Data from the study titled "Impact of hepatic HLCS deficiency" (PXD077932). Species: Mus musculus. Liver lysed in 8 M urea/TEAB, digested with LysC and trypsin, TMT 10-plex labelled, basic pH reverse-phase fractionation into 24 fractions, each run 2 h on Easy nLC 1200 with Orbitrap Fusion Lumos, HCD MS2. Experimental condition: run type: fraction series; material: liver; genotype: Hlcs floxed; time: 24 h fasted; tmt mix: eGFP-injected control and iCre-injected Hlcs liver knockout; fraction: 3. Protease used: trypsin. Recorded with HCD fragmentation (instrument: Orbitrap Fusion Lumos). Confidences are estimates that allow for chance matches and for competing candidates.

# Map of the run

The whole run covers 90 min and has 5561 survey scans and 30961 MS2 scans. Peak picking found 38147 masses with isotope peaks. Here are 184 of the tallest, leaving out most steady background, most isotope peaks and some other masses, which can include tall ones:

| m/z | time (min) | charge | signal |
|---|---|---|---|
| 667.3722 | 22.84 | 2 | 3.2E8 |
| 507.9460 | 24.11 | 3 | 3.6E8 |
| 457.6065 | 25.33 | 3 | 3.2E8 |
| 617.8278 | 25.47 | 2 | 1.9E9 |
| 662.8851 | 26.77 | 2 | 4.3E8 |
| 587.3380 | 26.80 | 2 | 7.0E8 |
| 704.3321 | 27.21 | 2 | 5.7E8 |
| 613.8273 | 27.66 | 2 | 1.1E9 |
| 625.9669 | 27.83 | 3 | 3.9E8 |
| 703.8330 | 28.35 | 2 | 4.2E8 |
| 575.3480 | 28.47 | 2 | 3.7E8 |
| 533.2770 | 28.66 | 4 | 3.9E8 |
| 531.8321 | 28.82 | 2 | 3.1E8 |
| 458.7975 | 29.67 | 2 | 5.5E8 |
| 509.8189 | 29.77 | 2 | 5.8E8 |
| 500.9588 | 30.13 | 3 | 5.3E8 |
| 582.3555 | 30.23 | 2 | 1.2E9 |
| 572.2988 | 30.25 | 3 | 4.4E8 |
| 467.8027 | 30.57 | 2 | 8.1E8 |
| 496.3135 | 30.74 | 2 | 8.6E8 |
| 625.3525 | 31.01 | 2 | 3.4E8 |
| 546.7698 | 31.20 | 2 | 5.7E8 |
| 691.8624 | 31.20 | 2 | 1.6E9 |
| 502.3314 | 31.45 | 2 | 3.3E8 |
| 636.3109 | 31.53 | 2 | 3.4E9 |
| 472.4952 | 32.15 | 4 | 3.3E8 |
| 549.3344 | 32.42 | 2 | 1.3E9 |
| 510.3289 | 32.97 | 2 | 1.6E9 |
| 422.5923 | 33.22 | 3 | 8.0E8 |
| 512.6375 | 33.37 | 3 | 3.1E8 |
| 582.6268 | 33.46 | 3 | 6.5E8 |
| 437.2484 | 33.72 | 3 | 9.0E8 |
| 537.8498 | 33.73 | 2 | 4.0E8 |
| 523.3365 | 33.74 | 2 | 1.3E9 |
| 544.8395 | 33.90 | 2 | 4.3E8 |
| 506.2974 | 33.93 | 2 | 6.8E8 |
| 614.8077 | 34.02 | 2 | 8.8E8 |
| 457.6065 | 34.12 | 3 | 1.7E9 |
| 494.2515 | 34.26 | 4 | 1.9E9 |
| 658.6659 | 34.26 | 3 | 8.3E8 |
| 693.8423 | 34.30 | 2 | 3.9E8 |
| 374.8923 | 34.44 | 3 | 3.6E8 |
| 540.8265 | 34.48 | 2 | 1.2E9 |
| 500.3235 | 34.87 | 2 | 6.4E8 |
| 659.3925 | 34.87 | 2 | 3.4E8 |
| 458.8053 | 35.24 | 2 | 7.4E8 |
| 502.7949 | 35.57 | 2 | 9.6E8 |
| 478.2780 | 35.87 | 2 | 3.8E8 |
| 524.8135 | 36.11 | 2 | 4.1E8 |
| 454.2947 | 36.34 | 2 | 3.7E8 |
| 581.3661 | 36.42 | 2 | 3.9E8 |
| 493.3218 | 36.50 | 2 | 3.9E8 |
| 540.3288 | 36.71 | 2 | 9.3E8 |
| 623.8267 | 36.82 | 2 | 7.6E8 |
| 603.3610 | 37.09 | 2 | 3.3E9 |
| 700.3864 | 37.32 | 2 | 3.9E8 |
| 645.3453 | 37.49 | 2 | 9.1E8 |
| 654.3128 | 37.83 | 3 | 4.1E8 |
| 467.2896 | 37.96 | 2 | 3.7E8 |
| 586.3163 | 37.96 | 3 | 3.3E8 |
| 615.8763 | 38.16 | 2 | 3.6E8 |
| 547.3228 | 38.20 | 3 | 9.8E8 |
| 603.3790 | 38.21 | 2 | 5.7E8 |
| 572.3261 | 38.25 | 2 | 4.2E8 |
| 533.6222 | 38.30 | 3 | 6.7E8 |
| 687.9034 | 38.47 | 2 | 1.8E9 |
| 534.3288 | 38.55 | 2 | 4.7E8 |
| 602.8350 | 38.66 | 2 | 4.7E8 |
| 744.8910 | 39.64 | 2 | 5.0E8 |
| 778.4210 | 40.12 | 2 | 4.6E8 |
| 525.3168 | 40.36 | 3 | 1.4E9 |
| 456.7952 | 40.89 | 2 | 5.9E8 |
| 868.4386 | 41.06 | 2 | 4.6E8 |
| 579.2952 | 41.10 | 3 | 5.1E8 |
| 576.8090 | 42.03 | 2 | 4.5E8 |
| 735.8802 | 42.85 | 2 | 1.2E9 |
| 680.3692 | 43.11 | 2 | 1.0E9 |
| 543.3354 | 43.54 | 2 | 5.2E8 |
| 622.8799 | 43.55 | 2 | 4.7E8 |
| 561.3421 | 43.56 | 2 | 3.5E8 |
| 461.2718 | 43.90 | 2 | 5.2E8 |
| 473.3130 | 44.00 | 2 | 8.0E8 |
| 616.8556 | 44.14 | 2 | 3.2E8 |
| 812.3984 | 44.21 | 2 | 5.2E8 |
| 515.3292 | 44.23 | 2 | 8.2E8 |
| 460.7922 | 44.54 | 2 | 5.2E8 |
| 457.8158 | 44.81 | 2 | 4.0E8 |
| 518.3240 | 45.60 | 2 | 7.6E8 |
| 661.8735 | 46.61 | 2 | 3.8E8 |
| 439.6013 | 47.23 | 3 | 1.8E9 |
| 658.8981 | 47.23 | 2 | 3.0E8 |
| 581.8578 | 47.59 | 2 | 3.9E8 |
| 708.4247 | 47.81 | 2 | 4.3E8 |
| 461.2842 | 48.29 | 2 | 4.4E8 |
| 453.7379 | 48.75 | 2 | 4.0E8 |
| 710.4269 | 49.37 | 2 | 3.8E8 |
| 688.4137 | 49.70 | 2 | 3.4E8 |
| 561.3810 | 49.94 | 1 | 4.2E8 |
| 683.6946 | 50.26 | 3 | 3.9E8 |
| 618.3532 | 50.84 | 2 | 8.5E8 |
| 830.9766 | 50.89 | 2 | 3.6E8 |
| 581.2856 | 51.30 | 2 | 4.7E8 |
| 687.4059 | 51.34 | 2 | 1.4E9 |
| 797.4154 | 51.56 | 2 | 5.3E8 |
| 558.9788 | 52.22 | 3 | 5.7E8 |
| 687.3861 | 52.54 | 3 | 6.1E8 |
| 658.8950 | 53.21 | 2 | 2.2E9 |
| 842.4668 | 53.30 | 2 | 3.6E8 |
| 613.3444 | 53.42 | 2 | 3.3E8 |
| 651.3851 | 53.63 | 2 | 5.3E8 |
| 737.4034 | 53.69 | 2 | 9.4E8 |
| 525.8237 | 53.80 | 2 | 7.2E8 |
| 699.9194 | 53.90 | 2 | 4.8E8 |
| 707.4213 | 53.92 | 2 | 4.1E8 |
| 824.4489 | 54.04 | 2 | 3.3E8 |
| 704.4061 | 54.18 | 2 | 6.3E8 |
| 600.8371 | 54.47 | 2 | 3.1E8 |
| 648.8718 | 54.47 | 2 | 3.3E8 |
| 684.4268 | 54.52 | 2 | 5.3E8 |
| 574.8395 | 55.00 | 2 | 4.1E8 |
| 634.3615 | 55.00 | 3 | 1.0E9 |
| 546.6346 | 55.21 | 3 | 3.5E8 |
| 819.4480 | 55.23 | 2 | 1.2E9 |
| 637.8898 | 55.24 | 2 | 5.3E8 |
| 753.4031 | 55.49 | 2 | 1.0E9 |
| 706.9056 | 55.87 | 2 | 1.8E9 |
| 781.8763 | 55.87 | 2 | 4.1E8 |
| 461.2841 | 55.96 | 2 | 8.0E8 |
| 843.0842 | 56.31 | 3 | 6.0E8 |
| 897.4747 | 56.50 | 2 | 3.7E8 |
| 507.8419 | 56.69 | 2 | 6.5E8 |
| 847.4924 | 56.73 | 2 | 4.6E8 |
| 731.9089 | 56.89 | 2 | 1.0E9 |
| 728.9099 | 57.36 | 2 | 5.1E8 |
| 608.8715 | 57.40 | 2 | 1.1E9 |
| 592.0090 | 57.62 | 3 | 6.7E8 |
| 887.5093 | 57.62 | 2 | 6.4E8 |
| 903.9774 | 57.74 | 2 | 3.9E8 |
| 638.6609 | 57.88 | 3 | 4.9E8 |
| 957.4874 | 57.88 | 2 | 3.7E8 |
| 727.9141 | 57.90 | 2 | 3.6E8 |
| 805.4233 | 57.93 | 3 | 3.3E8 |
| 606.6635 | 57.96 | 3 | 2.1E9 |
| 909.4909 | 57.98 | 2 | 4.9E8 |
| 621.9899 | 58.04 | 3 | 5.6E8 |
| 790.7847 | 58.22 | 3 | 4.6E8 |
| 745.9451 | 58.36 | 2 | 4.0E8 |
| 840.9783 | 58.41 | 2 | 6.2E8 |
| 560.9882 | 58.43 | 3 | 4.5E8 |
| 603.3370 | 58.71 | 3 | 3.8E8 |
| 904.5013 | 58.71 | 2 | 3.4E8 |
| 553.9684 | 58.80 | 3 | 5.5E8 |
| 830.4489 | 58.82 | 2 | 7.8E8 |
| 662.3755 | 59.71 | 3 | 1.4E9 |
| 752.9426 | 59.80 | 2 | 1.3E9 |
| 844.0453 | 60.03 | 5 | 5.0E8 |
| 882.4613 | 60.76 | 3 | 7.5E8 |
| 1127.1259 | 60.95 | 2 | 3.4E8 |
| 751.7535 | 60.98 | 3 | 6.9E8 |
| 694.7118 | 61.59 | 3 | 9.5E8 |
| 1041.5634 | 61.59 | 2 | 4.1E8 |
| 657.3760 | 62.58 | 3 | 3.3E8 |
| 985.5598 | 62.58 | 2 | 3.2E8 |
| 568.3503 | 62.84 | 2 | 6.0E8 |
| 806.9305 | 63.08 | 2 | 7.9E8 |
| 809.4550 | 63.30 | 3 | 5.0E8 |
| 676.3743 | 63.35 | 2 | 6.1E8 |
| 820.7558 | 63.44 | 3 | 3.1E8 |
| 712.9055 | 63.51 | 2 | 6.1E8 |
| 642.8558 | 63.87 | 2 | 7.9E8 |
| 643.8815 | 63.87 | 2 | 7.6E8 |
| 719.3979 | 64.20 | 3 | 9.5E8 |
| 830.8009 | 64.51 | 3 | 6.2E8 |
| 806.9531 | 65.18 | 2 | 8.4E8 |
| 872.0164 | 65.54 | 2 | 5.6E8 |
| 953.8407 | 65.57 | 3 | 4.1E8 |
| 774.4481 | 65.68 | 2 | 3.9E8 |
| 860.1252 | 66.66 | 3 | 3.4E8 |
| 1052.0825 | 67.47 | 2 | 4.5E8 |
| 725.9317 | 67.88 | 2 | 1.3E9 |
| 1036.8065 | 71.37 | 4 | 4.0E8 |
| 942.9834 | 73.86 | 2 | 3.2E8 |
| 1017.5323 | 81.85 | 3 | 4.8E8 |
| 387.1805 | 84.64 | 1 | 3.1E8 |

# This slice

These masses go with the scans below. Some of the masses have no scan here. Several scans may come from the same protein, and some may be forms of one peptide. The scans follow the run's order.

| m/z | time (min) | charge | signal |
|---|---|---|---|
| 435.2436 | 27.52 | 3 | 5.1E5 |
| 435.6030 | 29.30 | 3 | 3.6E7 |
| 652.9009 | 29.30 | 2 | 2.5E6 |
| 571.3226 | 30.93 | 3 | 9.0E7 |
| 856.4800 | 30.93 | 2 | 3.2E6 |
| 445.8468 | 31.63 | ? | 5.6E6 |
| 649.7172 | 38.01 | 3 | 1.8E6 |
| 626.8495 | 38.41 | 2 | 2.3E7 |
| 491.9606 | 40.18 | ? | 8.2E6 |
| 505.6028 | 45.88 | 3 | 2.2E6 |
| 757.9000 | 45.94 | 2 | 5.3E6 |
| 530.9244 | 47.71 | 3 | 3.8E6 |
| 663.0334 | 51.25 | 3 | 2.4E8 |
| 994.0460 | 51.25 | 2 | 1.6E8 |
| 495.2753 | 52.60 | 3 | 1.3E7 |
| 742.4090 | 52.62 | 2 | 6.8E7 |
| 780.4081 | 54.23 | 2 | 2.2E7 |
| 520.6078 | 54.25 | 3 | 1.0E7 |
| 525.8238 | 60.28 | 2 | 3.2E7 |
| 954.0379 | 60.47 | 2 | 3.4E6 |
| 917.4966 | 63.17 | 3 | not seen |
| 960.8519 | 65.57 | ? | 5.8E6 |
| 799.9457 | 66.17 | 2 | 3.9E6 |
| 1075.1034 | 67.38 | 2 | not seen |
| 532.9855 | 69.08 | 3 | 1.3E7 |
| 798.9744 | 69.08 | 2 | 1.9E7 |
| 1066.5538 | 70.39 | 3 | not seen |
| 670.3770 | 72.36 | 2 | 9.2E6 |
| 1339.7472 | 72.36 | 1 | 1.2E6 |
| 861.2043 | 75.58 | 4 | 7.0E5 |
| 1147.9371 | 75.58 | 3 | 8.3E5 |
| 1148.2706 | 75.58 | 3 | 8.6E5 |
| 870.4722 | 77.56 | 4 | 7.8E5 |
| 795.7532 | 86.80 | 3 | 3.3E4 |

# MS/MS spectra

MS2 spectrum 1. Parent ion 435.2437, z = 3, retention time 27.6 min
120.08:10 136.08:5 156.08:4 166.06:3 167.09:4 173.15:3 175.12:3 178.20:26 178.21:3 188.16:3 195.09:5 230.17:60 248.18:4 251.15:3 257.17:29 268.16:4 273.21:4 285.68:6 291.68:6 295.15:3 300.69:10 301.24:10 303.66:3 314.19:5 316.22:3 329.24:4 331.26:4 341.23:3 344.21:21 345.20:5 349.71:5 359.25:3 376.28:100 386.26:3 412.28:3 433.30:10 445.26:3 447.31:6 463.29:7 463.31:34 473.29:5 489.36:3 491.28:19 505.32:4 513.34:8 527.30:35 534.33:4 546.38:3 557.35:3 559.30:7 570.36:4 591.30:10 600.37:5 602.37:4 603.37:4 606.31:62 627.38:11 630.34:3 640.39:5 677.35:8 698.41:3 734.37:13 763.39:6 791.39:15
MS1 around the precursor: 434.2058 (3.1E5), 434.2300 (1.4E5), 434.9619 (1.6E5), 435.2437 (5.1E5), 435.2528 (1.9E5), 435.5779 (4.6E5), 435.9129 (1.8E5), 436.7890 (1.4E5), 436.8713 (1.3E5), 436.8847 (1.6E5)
Fragment matches:
376.28: y_1 +K(tmt)
513.34: y_2 +H
257.17: y_2^2
570.36: y_3 +G
285.68: y_3^2
627.38: y_4 +G
314.19: y_4^2
698.41: y_5 +A
349.71: y_5^2
344.21: b_1 +(tmt)-N
491.28: b_2 +F
606.31: b_3 +N(deam)
677.35: b_4 +A
734.37: b_5 +G
791.39: b_6 +G
359.25: y_1-17
316.22: a_1
463.29: a_2
763.39: a_6
167.09: internal GH-28
195.09: internal GH
120.08: imm F
230.17: tag ion
Sequence: (tmt)-NFN(deam)AGGHK(tmt) (99%)

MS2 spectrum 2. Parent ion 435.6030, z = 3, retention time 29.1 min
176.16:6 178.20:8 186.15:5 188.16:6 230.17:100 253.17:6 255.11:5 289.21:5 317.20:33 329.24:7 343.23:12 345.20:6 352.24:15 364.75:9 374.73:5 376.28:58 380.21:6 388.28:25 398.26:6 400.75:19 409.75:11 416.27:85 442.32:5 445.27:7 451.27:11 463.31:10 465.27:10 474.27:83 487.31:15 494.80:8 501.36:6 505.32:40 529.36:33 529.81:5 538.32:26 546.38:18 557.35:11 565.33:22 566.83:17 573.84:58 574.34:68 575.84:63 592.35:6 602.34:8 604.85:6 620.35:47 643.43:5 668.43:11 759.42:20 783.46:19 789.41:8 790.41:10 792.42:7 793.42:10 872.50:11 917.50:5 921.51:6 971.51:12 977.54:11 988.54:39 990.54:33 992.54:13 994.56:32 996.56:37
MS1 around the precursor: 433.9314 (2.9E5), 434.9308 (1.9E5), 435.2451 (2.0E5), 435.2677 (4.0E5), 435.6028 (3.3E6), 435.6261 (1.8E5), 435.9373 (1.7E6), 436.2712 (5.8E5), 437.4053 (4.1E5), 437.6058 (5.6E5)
Fragment matches:
376.28: y_1 +K(tmt)
505.32: y_2 +E
253.17: y_2^2
620.35: y_3 +D
445.27: y_5^2 +LR
494.80: y_6^2 +V
317.20: b_1 +(tmt)-S
416.27: b_2 +V
529.36: b_3 +L
343.23: b_4^2 +R
400.75: b_5^2 +D
465.27: b_6^2 +E
487.31: y_2-18
602.34: y_3-18
759.42: y_4-17
380.21: y_4-17^2
872.50: y_5-17
398.26: b_2-18
668.43: b_4-17
783.46: b_5-17
289.21: a_1
388.28: a_2
501.36: a_3
230.17: tag ion
Sequence: (tmt)-SVLRDEK(tmt) (99%)

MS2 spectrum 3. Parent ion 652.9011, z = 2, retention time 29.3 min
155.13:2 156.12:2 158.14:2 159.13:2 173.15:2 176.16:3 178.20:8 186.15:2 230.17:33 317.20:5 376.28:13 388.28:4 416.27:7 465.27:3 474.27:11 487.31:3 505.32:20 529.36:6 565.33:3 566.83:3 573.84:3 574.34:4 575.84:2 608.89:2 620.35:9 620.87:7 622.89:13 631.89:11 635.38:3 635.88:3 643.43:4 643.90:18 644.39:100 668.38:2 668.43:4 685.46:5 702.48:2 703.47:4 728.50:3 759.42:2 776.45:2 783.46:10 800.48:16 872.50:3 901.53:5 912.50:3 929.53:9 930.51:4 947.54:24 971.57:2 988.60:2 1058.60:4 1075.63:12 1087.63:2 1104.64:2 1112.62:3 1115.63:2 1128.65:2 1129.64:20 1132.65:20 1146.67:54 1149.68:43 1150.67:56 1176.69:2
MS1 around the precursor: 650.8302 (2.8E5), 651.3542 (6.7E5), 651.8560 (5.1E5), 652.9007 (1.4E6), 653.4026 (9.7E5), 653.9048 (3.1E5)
The same neutral mass as scan 2, in a different charge state and at about the same time. Shared peaks include that scan's b_1, b_2, b_3, b_6^2, y_1, y_2 and y_3.
Fragment matches:
376.28: y_1 +K(tmt)
505.32: y_2 +E
620.35: y_3 +D
776.45: y_4 +R
988.60: y_6 +VL
317.20: b_1 +(tmt)-S
416.27: b_2 +V
529.36: b_3 +L
685.46: b_4 +R
800.48: b_5 +D
929.53: b_6 +E
465.27: b_6^2
487.31: y_2-18
759.42: y_4-17
872.50: y_5-17
971.57: y_6-17
668.43: b_4-17
783.46: b_5-17
912.50: b_6-17
388.28: a_2
901.53: a_6
643.90: parent-18^2
644.39: parent-17^2
230.17: tag ion
Sequence: (tmt)-SVLRDEK(tmt) (99%)

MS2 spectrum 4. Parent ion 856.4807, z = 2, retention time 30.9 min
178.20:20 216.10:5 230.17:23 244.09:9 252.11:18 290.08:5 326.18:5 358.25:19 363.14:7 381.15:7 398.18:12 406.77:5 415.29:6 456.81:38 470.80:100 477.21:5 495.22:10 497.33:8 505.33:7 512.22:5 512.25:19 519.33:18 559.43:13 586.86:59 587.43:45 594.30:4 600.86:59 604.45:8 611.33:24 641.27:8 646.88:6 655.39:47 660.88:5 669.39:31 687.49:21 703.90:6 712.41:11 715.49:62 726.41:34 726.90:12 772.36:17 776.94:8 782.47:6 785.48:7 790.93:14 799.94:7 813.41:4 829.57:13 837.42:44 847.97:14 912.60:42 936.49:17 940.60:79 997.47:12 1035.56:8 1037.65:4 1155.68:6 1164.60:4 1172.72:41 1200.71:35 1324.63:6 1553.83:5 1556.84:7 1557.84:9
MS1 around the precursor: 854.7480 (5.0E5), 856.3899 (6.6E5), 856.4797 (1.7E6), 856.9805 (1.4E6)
Fragment matches:
512.25: y_4
772.36: y_6 +PY
997.47: y_8 +PQ
587.43: b_1 +(tmt)-K(tmt)
715.49: b_2 +Q
940.60: b_4 +PQ
1037.65: b_5 +P
519.33: b_5^2
1200.71: b_6 +Y
600.86: b_6^2
669.39: b_7^2 +H
726.41: b_8^2 +N
790.93: b_9^2 +E
495.22: y_4-17
660.88: b_7-17^2
559.43: a_1
687.49: a_2
912.60: a_4
1172.72: a_6
847.97: parent-17^2
216.10: internal NE-28
244.09: internal NE
252.11: internal HN
363.14: internal HNE-18
381.15: internal HNE
398.18: internal PYH
512.22: internal PYHN
641.27: internal PYHNE
230.17: tag ion
Sequence: (tmt)-K(tmt)QPQPYHNEL (99%)

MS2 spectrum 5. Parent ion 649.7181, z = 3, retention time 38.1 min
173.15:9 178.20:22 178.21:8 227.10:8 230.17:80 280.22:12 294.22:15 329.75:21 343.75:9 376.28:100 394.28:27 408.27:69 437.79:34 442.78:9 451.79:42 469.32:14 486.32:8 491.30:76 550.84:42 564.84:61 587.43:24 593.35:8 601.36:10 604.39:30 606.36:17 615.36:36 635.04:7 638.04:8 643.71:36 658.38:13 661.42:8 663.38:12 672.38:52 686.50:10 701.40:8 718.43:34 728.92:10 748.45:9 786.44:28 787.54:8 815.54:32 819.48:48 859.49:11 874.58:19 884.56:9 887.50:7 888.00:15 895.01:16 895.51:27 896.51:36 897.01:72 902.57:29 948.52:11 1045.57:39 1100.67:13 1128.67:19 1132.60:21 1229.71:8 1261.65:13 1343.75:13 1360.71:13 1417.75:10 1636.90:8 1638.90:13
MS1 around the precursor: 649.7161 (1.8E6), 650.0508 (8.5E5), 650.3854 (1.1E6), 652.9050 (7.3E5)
Fragment matches:
376.28: y_1 +K(tmt)
491.30: y_2 +D
604.39: y_3 +I
718.43: y_4 +N
819.48: y_5 +T
948.52: y_6 +E
1045.57: y_7 +P
1132.60: y_8 +S
1261.65: y_9 +E
1360.71: y_10 +V
587.43: b_1 +(tmt)-K(tmt)
294.22: b_1^2
686.50: b_2 +V
343.75: b_2^2
815.54: b_3 +E
408.27: b_3^2
902.57: b_4 +S
451.79: b_4^2
1128.67: b_6 +PE
564.84: b_6^2
1229.71: b_7 +T
615.36: b_7^2
1343.75: b_8 +N
672.38: b_8^2
728.92: b_9^2 +I
786.44: b_10^2 +D
701.40: y_4-17
884.56: b_4-18
442.78: b_4-18^2
606.36: b_7-18^2
663.38: b_8-18^2
787.54: a_3
874.58: a_4
1100.67: a_6
643.71: parent-18^3
227.10: internal PE
230.17: tag ion
Sequence: (tmt)-K(tmt)VESPETNIDK(tmt) (99%)

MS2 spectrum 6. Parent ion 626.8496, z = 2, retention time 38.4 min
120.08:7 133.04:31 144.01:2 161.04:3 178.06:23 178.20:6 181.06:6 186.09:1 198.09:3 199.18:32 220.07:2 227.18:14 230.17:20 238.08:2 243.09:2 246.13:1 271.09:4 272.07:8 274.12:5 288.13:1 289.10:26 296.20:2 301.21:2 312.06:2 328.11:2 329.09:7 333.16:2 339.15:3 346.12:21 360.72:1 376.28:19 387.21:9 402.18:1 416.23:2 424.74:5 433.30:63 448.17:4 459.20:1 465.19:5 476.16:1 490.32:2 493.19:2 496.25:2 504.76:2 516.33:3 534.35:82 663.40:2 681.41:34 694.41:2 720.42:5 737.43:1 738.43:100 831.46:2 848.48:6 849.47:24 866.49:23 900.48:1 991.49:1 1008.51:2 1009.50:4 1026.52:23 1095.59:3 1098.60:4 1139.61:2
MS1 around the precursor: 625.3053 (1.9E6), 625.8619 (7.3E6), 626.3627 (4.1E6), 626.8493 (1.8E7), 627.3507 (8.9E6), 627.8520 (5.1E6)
Fragment matches:
376.28: y_1 +K(tmt)
433.30: y_2 +G
534.35: y_3 +T
681.41: y_4 +F
738.43: y_5 +G
866.49: y_6 +Q
1026.52: y_7 +C(cam)
1139.61: y_8 +I
227.18: b_2 +II
387.21: b_3 +C(cam)
516.33: y_3-18
663.40: y_4-18
720.42: y_5-18
360.72: y_5-18^2
848.48: y_6-18
849.47: y_6-17
424.74: y_6-18^2
1008.51: y_7-18
1009.50: y_7-17
504.76: y_7-18^2
199.18: a_2
186.09: internal QG
246.13: internal IC(cam)-28
274.12: internal IC(cam)
289.10: internal C(cam)Q
333.16: internal QGF
346.12: internal C(cam)QG
402.18: internal IC(cam)Q
459.20: internal IC(cam)QG
493.19: internal C(cam)QGF
120.08: imm F
133.04: imm C(cam)
230.17: tag ion
Sequence: IIC(cam)QGFTGK(tmt) (99%)

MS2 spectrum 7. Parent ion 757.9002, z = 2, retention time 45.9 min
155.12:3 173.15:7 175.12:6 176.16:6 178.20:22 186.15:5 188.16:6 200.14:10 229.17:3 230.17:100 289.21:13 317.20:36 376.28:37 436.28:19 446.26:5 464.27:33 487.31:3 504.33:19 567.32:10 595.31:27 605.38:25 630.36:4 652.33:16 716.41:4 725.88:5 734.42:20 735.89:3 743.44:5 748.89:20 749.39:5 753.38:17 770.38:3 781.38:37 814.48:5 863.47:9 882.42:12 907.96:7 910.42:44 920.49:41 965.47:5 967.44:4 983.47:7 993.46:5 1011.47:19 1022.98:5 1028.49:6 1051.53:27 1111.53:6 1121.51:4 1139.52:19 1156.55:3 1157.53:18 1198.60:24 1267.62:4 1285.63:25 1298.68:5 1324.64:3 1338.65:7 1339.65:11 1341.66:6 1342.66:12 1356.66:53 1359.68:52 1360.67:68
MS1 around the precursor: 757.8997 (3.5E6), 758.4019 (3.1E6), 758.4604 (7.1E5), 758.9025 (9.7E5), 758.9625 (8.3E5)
Fragment matches:
376.28: y_1 +K(tmt)
504.33: y_2 +Q
605.38: y_3 +T
734.42: y_4 +E
863.47: y_5 +E
920.49: y_6 +G
1051.53: y_7 +M
1198.60: y_8 +F
317.20: b_1 +(tmt)-S
464.27: b_2 +F
595.31: b_3 +M
652.33: b_4 +G
781.38: b_5 +E
910.42: b_6 +E
1011.47: b_7 +T
1139.52: b_8 +Q
487.31: y_2-17
716.41: y_4-18
446.26: b_2-18
993.46: b_7-18
1121.51: b_8-18
289.21: a_1
436.28: a_2
567.32: a_3
753.38: a_5
882.42: a_6
983.47: a_7
1111.53: a_8
748.89: parent-18^2
749.39: parent-17^2
230.17: tag ion
Sequence: (tmt)-SFMGEETQK(tmt) (99%)

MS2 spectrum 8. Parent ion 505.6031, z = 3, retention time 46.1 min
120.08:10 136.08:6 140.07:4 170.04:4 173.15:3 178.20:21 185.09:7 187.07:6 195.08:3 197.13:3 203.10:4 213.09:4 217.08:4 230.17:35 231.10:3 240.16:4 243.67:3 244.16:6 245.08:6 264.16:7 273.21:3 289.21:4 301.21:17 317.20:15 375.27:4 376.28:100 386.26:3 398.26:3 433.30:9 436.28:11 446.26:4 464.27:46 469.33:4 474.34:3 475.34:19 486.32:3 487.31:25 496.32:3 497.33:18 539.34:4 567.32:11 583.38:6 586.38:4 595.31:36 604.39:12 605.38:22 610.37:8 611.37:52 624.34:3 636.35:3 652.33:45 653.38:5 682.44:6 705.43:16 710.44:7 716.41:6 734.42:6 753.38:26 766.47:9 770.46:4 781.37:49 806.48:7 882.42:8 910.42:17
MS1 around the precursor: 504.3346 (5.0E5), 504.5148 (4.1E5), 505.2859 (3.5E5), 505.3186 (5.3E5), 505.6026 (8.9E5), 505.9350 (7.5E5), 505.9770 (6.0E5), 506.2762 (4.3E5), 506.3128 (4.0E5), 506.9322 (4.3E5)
Same neutral mass as scan 7, at another charge and at about the same time. Recurring here: that scan's b_2, b_3, b_4, b_5, b_6, y_1, y_3 and y_4.
Fragment matches:
376.28: y_1 +K(tmt)
605.38: y_3 +TQ
734.42: y_4 +E
317.20: b_1 +(tmt)-S
464.27: b_2 +F
595.31: b_3 +M
652.33: b_4 +G
781.37: b_5 +E
910.42: b_6 +E
486.32: y_2-18
487.31: y_2-17
244.16: y_2-17^2
716.41: y_4-18
446.26: b_2-18
289.21: a_1
436.28: a_2
567.32: a_3
624.34: a_4
753.38: a_5
882.42: a_6
187.07: internal GE
203.10: internal ET-28
213.09: internal ET-18
231.10: internal ET
120.08: imm F
230.17: tag ion
Sequence: (tmt)-SFMGEETQK(tmt) (99%)

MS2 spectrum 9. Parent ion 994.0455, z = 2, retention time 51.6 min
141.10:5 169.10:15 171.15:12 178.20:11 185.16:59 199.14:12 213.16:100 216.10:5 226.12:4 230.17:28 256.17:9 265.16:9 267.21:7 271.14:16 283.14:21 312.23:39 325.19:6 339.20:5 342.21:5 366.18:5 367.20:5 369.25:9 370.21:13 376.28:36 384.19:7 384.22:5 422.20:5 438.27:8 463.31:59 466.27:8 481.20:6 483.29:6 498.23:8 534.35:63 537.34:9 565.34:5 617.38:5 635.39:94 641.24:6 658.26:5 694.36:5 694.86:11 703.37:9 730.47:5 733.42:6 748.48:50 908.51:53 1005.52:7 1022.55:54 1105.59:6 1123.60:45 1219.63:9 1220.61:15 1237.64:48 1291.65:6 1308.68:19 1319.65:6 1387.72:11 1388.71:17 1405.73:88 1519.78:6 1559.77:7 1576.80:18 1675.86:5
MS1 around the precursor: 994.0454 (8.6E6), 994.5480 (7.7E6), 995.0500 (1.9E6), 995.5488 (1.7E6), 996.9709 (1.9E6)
Fragment matches:
376.28: y_1 +K(tmt)
463.31: y_2 +S
534.35: y_3 +A
635.39: y_4 +T
748.48: y_5 +L
908.51: y_6 +C(cam)
1022.55: y_7 +N
1123.60: y_8 +T
1237.64: y_9 +N
1308.68: y_10 +A
1405.73: y_11 +P
703.37: y_11^2
1519.78: y_12 +N
1576.80: y_13 +G
1675.86: y_14 +V
213.16: b_2 +VI
312.23: b_3 +V
617.38: y_4-18
730.47: y_5-18
1005.52: y_7-17
1105.59: y_8-18
1219.63: y_9-18
1220.61: y_9-17
1291.65: y_10-17
1387.72: y_11-18
1388.71: y_11-17
694.36: y_11-18^2
694.86: y_11-17^2
1559.77: y_13-17
565.34: b_6-17
733.42: b_8-17
185.16: a_2
141.10: internal PA-28
169.10: internal PA
171.15: internal VV-28
199.14: internal VV
216.10: internal NT
256.17: internal VVG
271.14: internal VGN
283.14: internal NPA
369.25: internal IVVG
370.21: internal VVGN
384.19: internal PANT
498.23: internal PANTN
658.26: internal PANTNC(cam)
230.17: tag ion
Sequence: VIVVGNPANTNC(cam)LTASK(tmt) (99%)

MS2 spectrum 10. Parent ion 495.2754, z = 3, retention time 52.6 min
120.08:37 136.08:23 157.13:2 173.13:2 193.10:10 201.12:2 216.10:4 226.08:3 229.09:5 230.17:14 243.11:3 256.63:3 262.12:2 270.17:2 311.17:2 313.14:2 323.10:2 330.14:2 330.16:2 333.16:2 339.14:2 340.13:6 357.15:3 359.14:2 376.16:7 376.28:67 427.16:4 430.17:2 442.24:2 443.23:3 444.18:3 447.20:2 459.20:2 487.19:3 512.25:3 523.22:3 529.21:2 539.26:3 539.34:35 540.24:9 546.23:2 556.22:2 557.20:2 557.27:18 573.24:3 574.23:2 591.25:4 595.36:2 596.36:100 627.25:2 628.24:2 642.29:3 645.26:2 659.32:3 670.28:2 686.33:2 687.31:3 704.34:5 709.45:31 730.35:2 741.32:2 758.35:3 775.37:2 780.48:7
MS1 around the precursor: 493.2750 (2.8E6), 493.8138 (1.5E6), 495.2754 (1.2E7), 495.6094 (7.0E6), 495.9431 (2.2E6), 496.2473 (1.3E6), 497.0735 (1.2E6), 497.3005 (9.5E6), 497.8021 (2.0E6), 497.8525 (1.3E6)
Fragment matches:
376.28: y_1 +K(tmt)
539.34: y_2 +Y
270.17: y_2^2
596.36: y_3 +G
709.45: y_4 +L
780.48: y_5 +A
201.12: b_2 +LS
443.23: b_4 +QN
557.27: b_5 +N
704.34: b_6 +F
775.37: b_7 +A
311.17: b_3-18
539.26: b_5-18
540.24: b_5-17
686.33: b_6-18
687.31: b_6-17
758.35: b_7-17
173.13: a_2
216.10: internal SQ
229.09: internal NN
243.11: internal QN
262.12: internal NF
330.14: internal SQN
333.16: internal NFA
357.15: internal QNN
376.16: internal NNF
444.18: internal SQNN
447.20: internal NNFA
120.08: imm F
136.08: imm Y
230.17: tag ion
Sequence: LSQNNFALGYK(tmt) (99%)

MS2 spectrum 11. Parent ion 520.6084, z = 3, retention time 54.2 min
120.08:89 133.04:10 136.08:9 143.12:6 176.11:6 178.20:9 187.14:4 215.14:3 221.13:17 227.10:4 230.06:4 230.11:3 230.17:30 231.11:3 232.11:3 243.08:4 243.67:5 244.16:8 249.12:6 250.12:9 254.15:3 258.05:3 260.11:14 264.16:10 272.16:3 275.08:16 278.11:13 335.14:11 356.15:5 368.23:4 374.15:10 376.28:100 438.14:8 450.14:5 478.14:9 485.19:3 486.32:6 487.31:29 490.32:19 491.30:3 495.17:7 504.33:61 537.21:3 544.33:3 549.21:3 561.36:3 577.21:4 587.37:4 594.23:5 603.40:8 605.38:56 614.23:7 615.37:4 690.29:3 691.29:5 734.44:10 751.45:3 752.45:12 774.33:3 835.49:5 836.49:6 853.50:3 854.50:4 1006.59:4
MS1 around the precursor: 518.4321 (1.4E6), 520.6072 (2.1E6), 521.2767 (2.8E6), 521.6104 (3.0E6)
Fragment matches:
376.28: y_1 +K(tmt)
504.33: y_2 +Q
605.38: y_3 +T
752.45: y_4 +F
853.50: y_5 +T
260.11: b_2 +VC(cam)
374.15: b_3 +N
537.21: b_4 +Y
594.23: b_5 +G
486.32: y_2-18
487.31: y_2-17
244.16: y_2-17^2
587.37: y_3-18
734.44: y_4-18
835.49: y_5-18
577.21: b_5-17
690.29: b_6-17
232.11: a_2
187.14: internal LT-28
215.14: internal LT
221.13: internal TF-28
230.11: internal TQ
231.11: internal TF-18
249.12: internal TF
250.12: internal NY-28
254.15: internal GLT-18
272.16: internal GLT
275.08: internal C(cam)N
278.11: internal NY
335.14: internal NYG
438.14: internal C(cam)NY
495.17: internal C(cam)NYG
120.08: imm F
133.04: imm C(cam)
136.08: imm Y
230.17: tag ion
Sequence: VC(cam)NYGLTFTQK(tmt) (99%)

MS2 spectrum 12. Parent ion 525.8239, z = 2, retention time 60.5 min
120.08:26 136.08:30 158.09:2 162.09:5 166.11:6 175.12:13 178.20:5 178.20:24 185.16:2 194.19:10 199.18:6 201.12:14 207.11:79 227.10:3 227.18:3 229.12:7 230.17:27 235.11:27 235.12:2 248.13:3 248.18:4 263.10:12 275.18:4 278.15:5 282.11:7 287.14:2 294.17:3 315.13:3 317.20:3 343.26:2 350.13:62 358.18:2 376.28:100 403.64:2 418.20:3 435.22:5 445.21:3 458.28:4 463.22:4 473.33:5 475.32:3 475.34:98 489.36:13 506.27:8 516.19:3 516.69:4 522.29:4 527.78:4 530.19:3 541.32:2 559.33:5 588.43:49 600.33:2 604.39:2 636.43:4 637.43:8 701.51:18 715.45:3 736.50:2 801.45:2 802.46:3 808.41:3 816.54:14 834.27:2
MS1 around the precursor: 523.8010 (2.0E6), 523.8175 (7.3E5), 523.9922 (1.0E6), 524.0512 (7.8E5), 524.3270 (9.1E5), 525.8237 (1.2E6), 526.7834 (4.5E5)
Fragment matches:
376.28: y_1 +K(tmt)
475.34: y_2 +V
588.43: y_3 +L
701.51: y_4 +L
816.54: y_5 +D
235.11: b_2 +SF
350.13: b_3 +D
463.22: b_4 +L
445.21: b_4-18
207.11: a_2
435.22: a_4
199.18: internal LL-28
201.12: internal DL-28
227.18: internal LL
229.12: internal DL
263.10: internal FD
120.08: imm F
230.17: tag ion
Sequence: SFDLLVK(tmt) (95%)

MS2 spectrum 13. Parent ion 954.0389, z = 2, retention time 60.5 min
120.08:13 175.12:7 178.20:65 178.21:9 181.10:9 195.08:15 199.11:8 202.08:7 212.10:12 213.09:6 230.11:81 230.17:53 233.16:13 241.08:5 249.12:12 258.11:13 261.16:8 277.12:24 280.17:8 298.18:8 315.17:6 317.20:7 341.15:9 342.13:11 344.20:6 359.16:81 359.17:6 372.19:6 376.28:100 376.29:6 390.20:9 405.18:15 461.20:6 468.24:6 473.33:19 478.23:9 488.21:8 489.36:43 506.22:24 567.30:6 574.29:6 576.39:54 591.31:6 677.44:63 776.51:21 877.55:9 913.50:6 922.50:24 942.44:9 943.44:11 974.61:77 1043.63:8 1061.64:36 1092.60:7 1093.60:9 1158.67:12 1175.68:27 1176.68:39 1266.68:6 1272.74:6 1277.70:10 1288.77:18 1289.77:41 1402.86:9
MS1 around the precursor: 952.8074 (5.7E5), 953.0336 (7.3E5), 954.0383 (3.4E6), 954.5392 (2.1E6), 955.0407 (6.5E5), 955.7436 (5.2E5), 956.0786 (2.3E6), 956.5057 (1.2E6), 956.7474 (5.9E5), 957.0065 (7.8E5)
Fragment matches: no ion series assigned
Sequence: not identified

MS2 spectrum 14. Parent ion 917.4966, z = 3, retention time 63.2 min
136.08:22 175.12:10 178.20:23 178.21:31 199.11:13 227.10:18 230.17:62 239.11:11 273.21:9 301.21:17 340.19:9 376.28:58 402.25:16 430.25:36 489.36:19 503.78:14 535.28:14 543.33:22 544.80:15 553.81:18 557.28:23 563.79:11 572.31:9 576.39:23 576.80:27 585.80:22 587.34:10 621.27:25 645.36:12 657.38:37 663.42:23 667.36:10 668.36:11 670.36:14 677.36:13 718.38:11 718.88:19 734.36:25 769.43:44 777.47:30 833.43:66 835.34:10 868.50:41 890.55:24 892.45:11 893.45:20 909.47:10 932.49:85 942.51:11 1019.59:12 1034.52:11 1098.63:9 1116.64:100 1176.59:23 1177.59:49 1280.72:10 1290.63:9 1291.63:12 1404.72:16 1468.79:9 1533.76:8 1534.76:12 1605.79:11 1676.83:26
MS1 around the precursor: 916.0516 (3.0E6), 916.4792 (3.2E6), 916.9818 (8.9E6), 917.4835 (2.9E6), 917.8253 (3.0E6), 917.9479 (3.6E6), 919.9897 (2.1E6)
Fragment matches:
376.28: y_1 +K(tmt)
489.36: y_2 +I
576.39: y_3 +S
663.42: y_4 +S
777.47: y_5 +N
890.55: y_6 +L
1019.59: y_7 +E
1116.64: y_8 +P
621.27: b_3 +(tmt)-EM(ox)D
734.36: b_4 +I
833.43: b_5 +V
932.49: b_6 +V
535.28: b_7^2 +H
585.80: b_8^2 +T
1098.63: y_8-18
557.28: b_3-64
670.36: b_4-64
769.43: b_5-64
868.50: b_6-64
576.80: b_8-18^2
199.11: internal PE-28
227.10: internal PE
239.11: internal HT
340.19: internal PEL
136.08: imm Y
230.17: tag ion
Sequence: (tmt)-EM(ox)DIVVHTLSTYPELNSSIK(tmt) (99%)

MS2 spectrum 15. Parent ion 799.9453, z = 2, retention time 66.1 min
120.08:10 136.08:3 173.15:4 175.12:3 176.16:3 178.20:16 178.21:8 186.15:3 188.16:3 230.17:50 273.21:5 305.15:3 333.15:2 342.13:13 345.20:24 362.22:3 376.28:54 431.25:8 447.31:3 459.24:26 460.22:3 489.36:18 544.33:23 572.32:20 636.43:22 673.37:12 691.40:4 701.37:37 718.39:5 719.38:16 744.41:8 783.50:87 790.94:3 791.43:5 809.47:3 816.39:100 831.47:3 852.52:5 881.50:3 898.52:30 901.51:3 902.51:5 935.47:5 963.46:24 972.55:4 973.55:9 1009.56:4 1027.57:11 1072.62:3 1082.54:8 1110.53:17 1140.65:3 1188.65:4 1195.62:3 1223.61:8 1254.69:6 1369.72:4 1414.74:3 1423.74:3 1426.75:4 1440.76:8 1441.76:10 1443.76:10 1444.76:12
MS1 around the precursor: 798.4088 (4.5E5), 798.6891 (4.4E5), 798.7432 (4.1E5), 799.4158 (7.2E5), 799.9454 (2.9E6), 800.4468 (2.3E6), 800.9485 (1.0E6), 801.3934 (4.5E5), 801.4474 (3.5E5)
Fragment matches:
376.28: y_1 +K(tmt)
489.36: y_2 +I
636.43: y_3 +F
783.50: y_4 +F
898.52: y_5 +N(deam)
1027.57: y_6 +E
1140.65: y_7 +L
1254.69: y_8 +N
345.20: b_1 +(tmt)-D
459.24: b_2 +N
572.32: b_3 +L
701.37: b_4 +E
816.39: b_5 +N(deam)
963.46: b_6 +F
1110.53: b_7 +F
1223.61: b_8 +I
881.50: y_5-17
1009.56: y_6-18
431.25: a_2
544.33: a_3
673.37: a_4
935.47: a_6
1082.54: a_7
1195.62: a_8
790.94: parent-18^2
791.43: parent-17^2
120.08: imm F
230.17: tag ion
Sequence: (tmt)-DNLEN(deam)FFIK(tmt) (99%)

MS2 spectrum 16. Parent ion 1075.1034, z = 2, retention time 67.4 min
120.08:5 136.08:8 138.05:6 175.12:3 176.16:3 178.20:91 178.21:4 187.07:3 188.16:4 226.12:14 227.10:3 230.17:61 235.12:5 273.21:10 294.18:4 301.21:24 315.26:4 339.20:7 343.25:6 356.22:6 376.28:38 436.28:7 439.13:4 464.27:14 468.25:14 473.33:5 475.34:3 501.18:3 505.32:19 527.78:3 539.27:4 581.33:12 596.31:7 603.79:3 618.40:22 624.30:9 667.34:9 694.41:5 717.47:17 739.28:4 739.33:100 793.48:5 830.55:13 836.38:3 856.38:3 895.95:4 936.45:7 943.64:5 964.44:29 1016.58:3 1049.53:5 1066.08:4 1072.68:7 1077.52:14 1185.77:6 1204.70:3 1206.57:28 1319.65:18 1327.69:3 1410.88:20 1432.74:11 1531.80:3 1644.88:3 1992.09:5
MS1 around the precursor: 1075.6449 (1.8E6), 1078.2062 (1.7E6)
Fragment matches:
376.28: y_1 +K(tmt)
505.32: y_2 +E
618.40: y_3 +I
717.47: y_4 +V
830.55: y_5 +I
943.64: y_6 +I
1072.68: y_7 +E
1185.77: y_8 +I
1410.88: y_10 +PQ
301.21: b_1 +(tmt)-A
464.27: b_2 +Y
624.30: b_3 +C(cam)
739.33: b_4 +D
836.38: b_5 +P
964.44: b_6 +Q
1077.52: b_7 +I
1206.57: b_8 +E
1319.65: b_9 +I
1432.74: b_10 +I
1531.80: b_11 +V
1644.88: b_12 +I
273.21: a_1
436.28: a_2
596.31: a_3
936.45: a_6
1049.53: a_7
226.12: internal PQ
339.20: internal PQI
356.22: internal IEI
439.13: internal YC(cam)D
468.25: internal PQIE
501.18: internal C(cam)DPQ
581.33: internal PQIEI
694.41: internal PQIEII
136.08: imm Y
230.17: tag ion
Sequence: (tmt)-AYC(cam)DPQIEIIVIEK(tmt) (99%)

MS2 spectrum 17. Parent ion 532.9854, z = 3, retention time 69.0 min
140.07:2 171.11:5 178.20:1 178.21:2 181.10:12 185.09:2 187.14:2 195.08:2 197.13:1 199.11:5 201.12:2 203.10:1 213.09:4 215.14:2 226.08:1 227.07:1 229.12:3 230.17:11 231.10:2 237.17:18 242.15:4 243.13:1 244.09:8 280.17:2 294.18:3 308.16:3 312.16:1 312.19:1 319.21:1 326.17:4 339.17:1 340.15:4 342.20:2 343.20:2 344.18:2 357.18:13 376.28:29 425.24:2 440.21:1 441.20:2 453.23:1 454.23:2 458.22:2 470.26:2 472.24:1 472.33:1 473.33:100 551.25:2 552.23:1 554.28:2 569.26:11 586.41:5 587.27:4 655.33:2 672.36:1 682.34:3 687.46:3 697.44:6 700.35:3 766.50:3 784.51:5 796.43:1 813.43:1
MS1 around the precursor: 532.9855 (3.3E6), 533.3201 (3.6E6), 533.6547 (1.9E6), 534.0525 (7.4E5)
Fragment matches:
376.28: y_1 +K(tmt)
473.33: y_2 +P
237.17: y_2^2
586.41: y_3 +L
687.46: y_4 +T
784.51: y_5 +P
231.10: b_2 +ET
344.18: b_3 +L
472.24: b_4 +Q
587.27: b_5 +D
700.35: b_6 +L
813.43: b_7 +L
766.50: y_5-18
213.09: b_2-18
326.17: b_3-18
454.23: b_4-18
569.26: b_5-18
682.34: b_6-18
203.10: a_2
672.36: a_6
171.11: internal PT-28
181.10: internal PT-18
187.14: internal TL-28
197.13: internal TL-18
199.11: internal PT
201.12: internal DL-28
215.14: internal TL
229.12: internal DL
242.15: internal LQ
244.09: internal QD
294.18: internal LPT-18
312.19: internal LPT
342.20: internal DLL
343.20: internal TLQ
357.18: internal LQD
458.22: internal TLQD
470.26: internal LQDL
230.17: tag ion
Sequence: ETLQDLLPTLPK(tmt) (99%)

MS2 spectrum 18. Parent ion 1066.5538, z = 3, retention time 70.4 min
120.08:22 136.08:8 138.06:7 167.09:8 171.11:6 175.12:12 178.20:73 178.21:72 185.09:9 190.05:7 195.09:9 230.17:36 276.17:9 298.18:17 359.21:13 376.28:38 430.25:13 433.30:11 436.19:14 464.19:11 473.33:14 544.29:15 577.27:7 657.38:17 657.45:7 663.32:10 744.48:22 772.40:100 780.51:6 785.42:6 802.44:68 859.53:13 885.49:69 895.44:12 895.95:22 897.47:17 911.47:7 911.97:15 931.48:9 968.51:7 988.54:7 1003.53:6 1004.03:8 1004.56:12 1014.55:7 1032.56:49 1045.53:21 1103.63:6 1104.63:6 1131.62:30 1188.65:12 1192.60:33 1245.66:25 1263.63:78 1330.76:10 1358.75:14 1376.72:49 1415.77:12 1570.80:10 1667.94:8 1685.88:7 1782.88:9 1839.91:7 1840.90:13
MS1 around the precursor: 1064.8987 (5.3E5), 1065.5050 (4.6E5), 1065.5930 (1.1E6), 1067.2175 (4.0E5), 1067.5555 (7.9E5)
Fragment matches:
175.12: y_1 +R
802.44: y_8
931.48: y_9 +E
1045.53: y_10 +N
1192.60: y_11 +F
1263.63: y_12 +A
1376.72: y_13 +I
1570.80: y_15 +GH
1782.88: y_17 +PD
1839.91: y_18 +G
359.21: b_1 +(tmt)-E
430.25: b_2 +A
544.29: b_4 +GG
657.38: b_5 +I
772.40: b_6 +D
885.49: b_7 +L
1032.56: b_8 +F
1131.62: b_9 +V
1188.65: b_10 +G
1245.66: b_11 +G
1358.75: b_12 +I
1415.77: b_13 +G
911.47: b_17^2
1003.53: b_19^2 +IA
785.42: y_8-17
1014.55: b_8-18
1004.56: a_8
1103.63: a_9
1330.76: a_12
167.09: internal GH-28
171.11: internal GI
195.09: internal GH
120.08: imm F
230.17: tag ion
911.97: b_17^2 isotope
1004.03: b_19^2 isotope
1104.63: a_9 isotope
1840.90: y_18 isotope
Sequence: (tmt)-EAGGIDLFVGGIGPDGHIAFNEPGSSLVSR (99%)

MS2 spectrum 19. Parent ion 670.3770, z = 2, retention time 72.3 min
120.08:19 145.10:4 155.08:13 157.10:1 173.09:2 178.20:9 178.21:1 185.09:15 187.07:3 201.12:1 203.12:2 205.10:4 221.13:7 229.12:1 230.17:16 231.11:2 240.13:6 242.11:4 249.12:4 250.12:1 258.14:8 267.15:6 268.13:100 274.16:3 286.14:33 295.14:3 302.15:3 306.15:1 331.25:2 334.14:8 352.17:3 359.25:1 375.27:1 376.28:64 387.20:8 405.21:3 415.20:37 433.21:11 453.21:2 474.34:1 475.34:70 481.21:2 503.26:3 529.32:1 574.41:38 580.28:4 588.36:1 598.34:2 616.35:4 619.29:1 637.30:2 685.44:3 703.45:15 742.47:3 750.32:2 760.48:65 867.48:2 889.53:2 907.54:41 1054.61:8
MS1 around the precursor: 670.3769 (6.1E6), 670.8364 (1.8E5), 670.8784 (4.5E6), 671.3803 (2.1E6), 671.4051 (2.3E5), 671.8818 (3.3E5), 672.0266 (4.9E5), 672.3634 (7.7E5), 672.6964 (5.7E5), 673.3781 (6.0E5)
Fragment matches:
376.28: y_1 +K(tmt)
475.34: y_2 +V
574.41: y_3 +V
703.45: y_4 +E
760.48: y_5 +G
907.54: y_6 +F
1054.61: y_7 +F
185.09: b_2 +(ac)-AA
286.14: b_3 +T
433.21: b_4 +F
580.28: b_5 +F
637.30: b_6 +G
359.25: y_1-17
685.44: y_4-18
742.47: y_5-18
889.53: y_6-18
268.13: b_3-18
415.20: b_4-18
619.29: b_6-18
157.10: a_2
258.14: a_3
405.21: a_4
145.10: internal AT-28
155.08: internal AT-18
173.09: internal AT
187.07: internal GE
201.12: internal EV-28
205.10: internal FG
221.13: internal TF-28
229.12: internal EV
231.11: internal TF-18
249.12: internal TF
267.15: internal FF-28
295.14: internal FF
334.14: internal FGE
352.17: internal FFG
453.21: internal TFFG
481.21: internal FFGE
120.08: imm F
230.17: tag ion
Sequence: (ac)-AATFFGEVVK(tmt) (99%)

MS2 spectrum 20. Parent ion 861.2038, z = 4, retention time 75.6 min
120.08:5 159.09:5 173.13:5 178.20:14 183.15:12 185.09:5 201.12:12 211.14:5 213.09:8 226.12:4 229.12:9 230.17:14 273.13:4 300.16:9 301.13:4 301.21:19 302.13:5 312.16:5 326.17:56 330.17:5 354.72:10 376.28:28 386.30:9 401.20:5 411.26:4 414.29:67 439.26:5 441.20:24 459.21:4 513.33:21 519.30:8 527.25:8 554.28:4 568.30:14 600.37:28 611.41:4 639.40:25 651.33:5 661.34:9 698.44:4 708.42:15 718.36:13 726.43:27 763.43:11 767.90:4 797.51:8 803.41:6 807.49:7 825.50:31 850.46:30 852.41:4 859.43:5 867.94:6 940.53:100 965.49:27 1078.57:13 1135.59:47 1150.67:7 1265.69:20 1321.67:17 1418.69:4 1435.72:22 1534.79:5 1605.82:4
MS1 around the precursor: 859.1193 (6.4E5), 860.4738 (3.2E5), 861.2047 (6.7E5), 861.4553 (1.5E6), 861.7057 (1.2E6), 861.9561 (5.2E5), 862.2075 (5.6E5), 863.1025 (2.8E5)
Fragment matches:
376.28: y_1 +K(tmt)
513.33: y_2 +H
600.37: y_3 +S
763.43: y_4 +Y
850.46: y_5 +S
965.49: y_6 +D
1078.57: y_7 +L
1135.59: y_8 +G
568.30: y_8^2
1321.67: y_9 +W
661.34: y_9^2
1435.72: y_10 +N
718.36: y_10^2
1534.79: y_11 +V
767.90: y_11^2
1605.82: y_12 +A
803.41: y_12^2
867.94: y_13^2 +E
301.21: b_1 +(tmt)-A
414.29: b_2 +L
639.40: b_4 +PQ
726.43: b_5 +S
825.50: b_6 +V
940.53: b_7 +D
1150.67: b_9 +PL
1265.69: b_10 +D
1418.69: y_10-17
859.43: y_13-17^2
708.42: b_5-18
807.49: b_6-18
386.30: a_2
611.41: a_4
698.44: a_5
797.51: a_6
173.13: internal TV-28
183.15: internal LP-28
185.09: internal DP-28
201.12: internal TV
211.14: internal LP
213.09: internal DP
226.12: internal PQ
229.12: internal LD
273.13: internal NW-28
300.16: internal VEA
301.13: internal NW
302.13: internal SVD
312.16: internal VDP
326.17: internal DPL
330.17: internal ETV
401.20: internal TVEA
439.26: internal PLDI
441.20: internal DPLD
459.21: internal DIET
527.25: internal PQSVD
159.09: imm W
230.17: tag ion
Sequence: (tmt)-ALPQSVDPLDIETVEAVNWGLDSYSHK(tmt) (99%)

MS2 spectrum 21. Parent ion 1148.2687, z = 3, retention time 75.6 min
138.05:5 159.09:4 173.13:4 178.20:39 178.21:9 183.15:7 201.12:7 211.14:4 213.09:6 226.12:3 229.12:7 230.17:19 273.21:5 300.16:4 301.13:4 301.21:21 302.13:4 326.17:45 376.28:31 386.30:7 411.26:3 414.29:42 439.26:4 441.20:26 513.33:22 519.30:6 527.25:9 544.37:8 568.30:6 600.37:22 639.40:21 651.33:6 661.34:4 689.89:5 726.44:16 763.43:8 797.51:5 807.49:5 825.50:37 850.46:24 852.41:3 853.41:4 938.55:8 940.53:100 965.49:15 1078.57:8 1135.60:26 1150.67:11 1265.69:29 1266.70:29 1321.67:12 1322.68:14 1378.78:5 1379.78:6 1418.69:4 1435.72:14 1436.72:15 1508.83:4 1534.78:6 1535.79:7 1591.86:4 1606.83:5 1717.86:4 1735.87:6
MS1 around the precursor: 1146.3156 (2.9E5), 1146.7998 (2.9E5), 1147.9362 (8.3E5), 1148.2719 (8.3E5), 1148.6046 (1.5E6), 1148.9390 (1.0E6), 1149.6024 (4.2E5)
Fragment matches:
376.28: y_1 +K(tmt)
513.33: y_2 +H
600.37: y_3 +S
763.43: y_4 +Y
850.46: y_5 +S
965.49: y_6 +D
1078.57: y_7 +L
1135.60: y_8 +G
568.30: y_8^2
1321.67: y_9 +W
661.34: y_9^2
1435.72: y_10 +N
1534.78: y_11 +V
301.21: b_1 +(tmt)-A
414.29: b_2 +L
639.40: b_4 +PQ
726.44: b_5 +S
825.50: b_6 +V
940.53: b_7 +D
1150.67: b_9 +PL
1265.69: b_10 +D
1378.78: b_11 +I
1418.69: y_10-17
807.49: b_6-18
273.21: a_1
386.30: a_2
797.51: a_6
173.13: internal TV-28
183.15: internal LP-28
201.12: internal TV
211.14: internal LP
213.09: internal DP
226.12: internal PQ
229.12: internal LD
300.16: internal VEA
301.13: internal NW
302.13: internal SVD
326.17: internal DPL
439.26: internal PLDI
441.20: internal DPLD
527.25: internal PQSVD
159.09: imm W
230.17: tag ion
1266.70: b_10 isotope
1322.68: y_9 isotope
1379.78: b_11 isotope
1436.72: y_10 isotope
1535.79: y_11 isotope
Sequence: (tmt)-ALPQSVDPLDIETVEAVNWGLDSYSHK(tmt) at M+1 (75%); (tmt)-ALPQSVDPLDIETVEAVN(deam)WGLDSYSHK(tmt) (10%)

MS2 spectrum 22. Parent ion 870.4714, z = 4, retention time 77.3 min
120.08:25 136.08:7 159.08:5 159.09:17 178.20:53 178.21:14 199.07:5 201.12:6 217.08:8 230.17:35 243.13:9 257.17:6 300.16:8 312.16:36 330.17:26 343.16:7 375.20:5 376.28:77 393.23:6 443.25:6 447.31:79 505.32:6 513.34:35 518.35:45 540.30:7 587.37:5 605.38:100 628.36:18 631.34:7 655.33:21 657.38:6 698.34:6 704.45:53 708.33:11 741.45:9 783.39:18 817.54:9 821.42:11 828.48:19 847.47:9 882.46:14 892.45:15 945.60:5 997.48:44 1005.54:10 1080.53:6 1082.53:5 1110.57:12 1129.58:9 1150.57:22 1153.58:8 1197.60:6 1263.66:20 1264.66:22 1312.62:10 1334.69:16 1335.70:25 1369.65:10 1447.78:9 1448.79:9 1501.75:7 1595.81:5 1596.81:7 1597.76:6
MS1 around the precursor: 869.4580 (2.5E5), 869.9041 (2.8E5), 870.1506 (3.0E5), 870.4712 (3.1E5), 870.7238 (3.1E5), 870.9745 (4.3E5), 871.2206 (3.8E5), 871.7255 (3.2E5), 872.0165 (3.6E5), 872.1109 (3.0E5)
Fragment matches:
376.28: y_1 +K(tmt)
447.31: y_2 +A
518.35: y_3 +A
605.38: y_4 +S
704.45: y_5 +V
817.54: y_6 +I
945.60: y_8 +GA
217.08: b_2 +DT
330.17: b_3 +L
443.25: b_4 +L
540.30: b_5 +P
1150.57: b_11
1263.66: b_12 +L
1334.69: b_13 +A
1447.78: b_14 +L
587.37: y_4-18
199.07: b_2-18
312.16: b_3-18
159.08: internal SA
243.13: internal LE
300.16: internal LEG
343.16: internal NLD
230.17: tag ion
1264.66: b_12 isotope
1335.70: b_13 isotope
1448.79: b_14 isotope
Sequence: DTLLPVSHSEALALM(ox)NQNLDLLEGAIVSAAK(tmt) (99%)

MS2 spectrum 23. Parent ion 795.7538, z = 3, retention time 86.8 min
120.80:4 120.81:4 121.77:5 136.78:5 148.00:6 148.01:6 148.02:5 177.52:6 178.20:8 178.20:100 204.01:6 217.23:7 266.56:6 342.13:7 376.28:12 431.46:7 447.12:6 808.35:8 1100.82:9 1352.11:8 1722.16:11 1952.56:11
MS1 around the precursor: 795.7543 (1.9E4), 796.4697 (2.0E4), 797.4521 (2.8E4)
Fragment matches: no ion series assigned
Sequence: unidentified

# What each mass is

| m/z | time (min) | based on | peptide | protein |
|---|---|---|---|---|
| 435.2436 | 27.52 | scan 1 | (tmt)-NFN(deam)AGGHK(tmt) | Vdac3 |
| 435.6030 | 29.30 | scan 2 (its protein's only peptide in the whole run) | (tmt)-SVLRDEK(tmt) | Acot1 (or a close relative) (rests on one peptide) |
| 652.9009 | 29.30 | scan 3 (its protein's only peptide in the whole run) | (tmt)-SVLRDEK(tmt) | Acot1 (or a close relative) (rests on one peptide) |
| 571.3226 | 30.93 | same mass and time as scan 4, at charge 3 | (tmt)-K(tmt)QPQPYHNEL | Ces1f |
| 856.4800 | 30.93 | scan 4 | (tmt)-K(tmt)QPQPYHNEL | Ces1f |
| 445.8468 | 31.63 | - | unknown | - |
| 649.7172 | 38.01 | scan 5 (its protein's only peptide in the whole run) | (tmt)-K(tmt)VESPETNIDK(tmt) | Zc3h11a (rests on one peptide) |
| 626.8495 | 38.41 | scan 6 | IIC(cam)QGFTGK(tmt) | Suclg1 |
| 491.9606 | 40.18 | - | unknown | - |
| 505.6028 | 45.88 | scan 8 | (tmt)-SFMGEETQK(tmt) | Sec14l4 |
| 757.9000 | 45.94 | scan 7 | (tmt)-SFMGEETQK(tmt) | Sec14l4 |
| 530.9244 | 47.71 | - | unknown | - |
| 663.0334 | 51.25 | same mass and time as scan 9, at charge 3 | VIVVGNPANTNC(cam)LTASK(tmt) | Mdh1 |
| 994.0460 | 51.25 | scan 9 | VIVVGNPANTNC(cam)LTASK(tmt) | Mdh1 |
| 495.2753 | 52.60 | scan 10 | LSQNNFALGYK(tmt) | Vdac3 |
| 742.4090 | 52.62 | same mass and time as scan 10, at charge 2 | LSQNNFALGYK(tmt) | Vdac3 |
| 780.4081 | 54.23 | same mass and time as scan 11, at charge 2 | VC(cam)NYGLTFTQK(tmt) | Vdac3 |
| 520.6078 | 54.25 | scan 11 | VC(cam)NYGLTFTQK(tmt) | Vdac3 |
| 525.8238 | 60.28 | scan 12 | SFDLLVK(tmt) | Cacybp |
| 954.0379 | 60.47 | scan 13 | unknown | - |
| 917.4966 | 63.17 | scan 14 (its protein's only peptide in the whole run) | (tmt)-EM(ox)DIVVHTLSTYPELNSSIK(tmt) | Vps26b (rests on one peptide) |
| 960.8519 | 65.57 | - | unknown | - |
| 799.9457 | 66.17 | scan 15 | (tmt)-DNLEN(deam)FFIK(tmt) | Ugt2b17 |
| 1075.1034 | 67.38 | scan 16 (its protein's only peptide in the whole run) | (tmt)-AYC(cam)DPQIEIIVIEK(tmt) | Zc3hav1 (rests on one peptide) |
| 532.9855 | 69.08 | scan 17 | ETLQDLLPTLPK(tmt) | Sec14l4 |
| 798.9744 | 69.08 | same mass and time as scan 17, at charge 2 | ETLQDLLPTLPK(tmt) | Sec14l4 |
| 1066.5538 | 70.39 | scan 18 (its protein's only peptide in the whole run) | (tmt)-EAGGIDLFVGGIGPDGHIAFNEPGSSLVSR | Gnpda2 (rests on one peptide) |
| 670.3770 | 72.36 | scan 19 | (ac)-AATFFGEVVK(tmt) | Psmg1 |
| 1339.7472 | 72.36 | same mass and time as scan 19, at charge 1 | (ac)-AATFFGEVVK(tmt) | Psmg1 |
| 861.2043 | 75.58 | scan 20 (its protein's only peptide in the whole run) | (tmt)-ALPQSVDPLDIETVEAVNWGLDSYSHK(tmt) | Fhip2a (rests on one peptide) |
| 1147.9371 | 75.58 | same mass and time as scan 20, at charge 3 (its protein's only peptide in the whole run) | (tmt)-ALPQSVDPLDIETVEAVNWGLDSYSHK(tmt) | Fhip2a (rests on one peptide) |
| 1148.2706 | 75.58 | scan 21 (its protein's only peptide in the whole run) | (tmt)-ALPQSVDPLDIETVEAVNWGLDSYSHK(tmt) at M+1 (uncertain) | Fhip2a (rests on one peptide) |
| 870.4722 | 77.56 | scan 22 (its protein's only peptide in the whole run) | DTLLPVSHSEALALM(ox)NQNLDLLEGAIVSAAK(tmt) | Vnn1 (rests on one peptide) |
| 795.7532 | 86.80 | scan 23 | unknown | - |

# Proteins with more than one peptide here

- Scans 1, 10 and 11: 3 peptides of Non-selective voltage-gated ion channel VDAC3 (Vdac3, Q60931). These scans cover residues 64-74, 164-174 and 267-274 of its 283 residues.
- Scans 7, 8 and 17: 2 peptides of SEC14-like protein 4 (Sec14l4, Q8R0F9). These scans cover residues 21-32 and 207-215 of its 403 residues.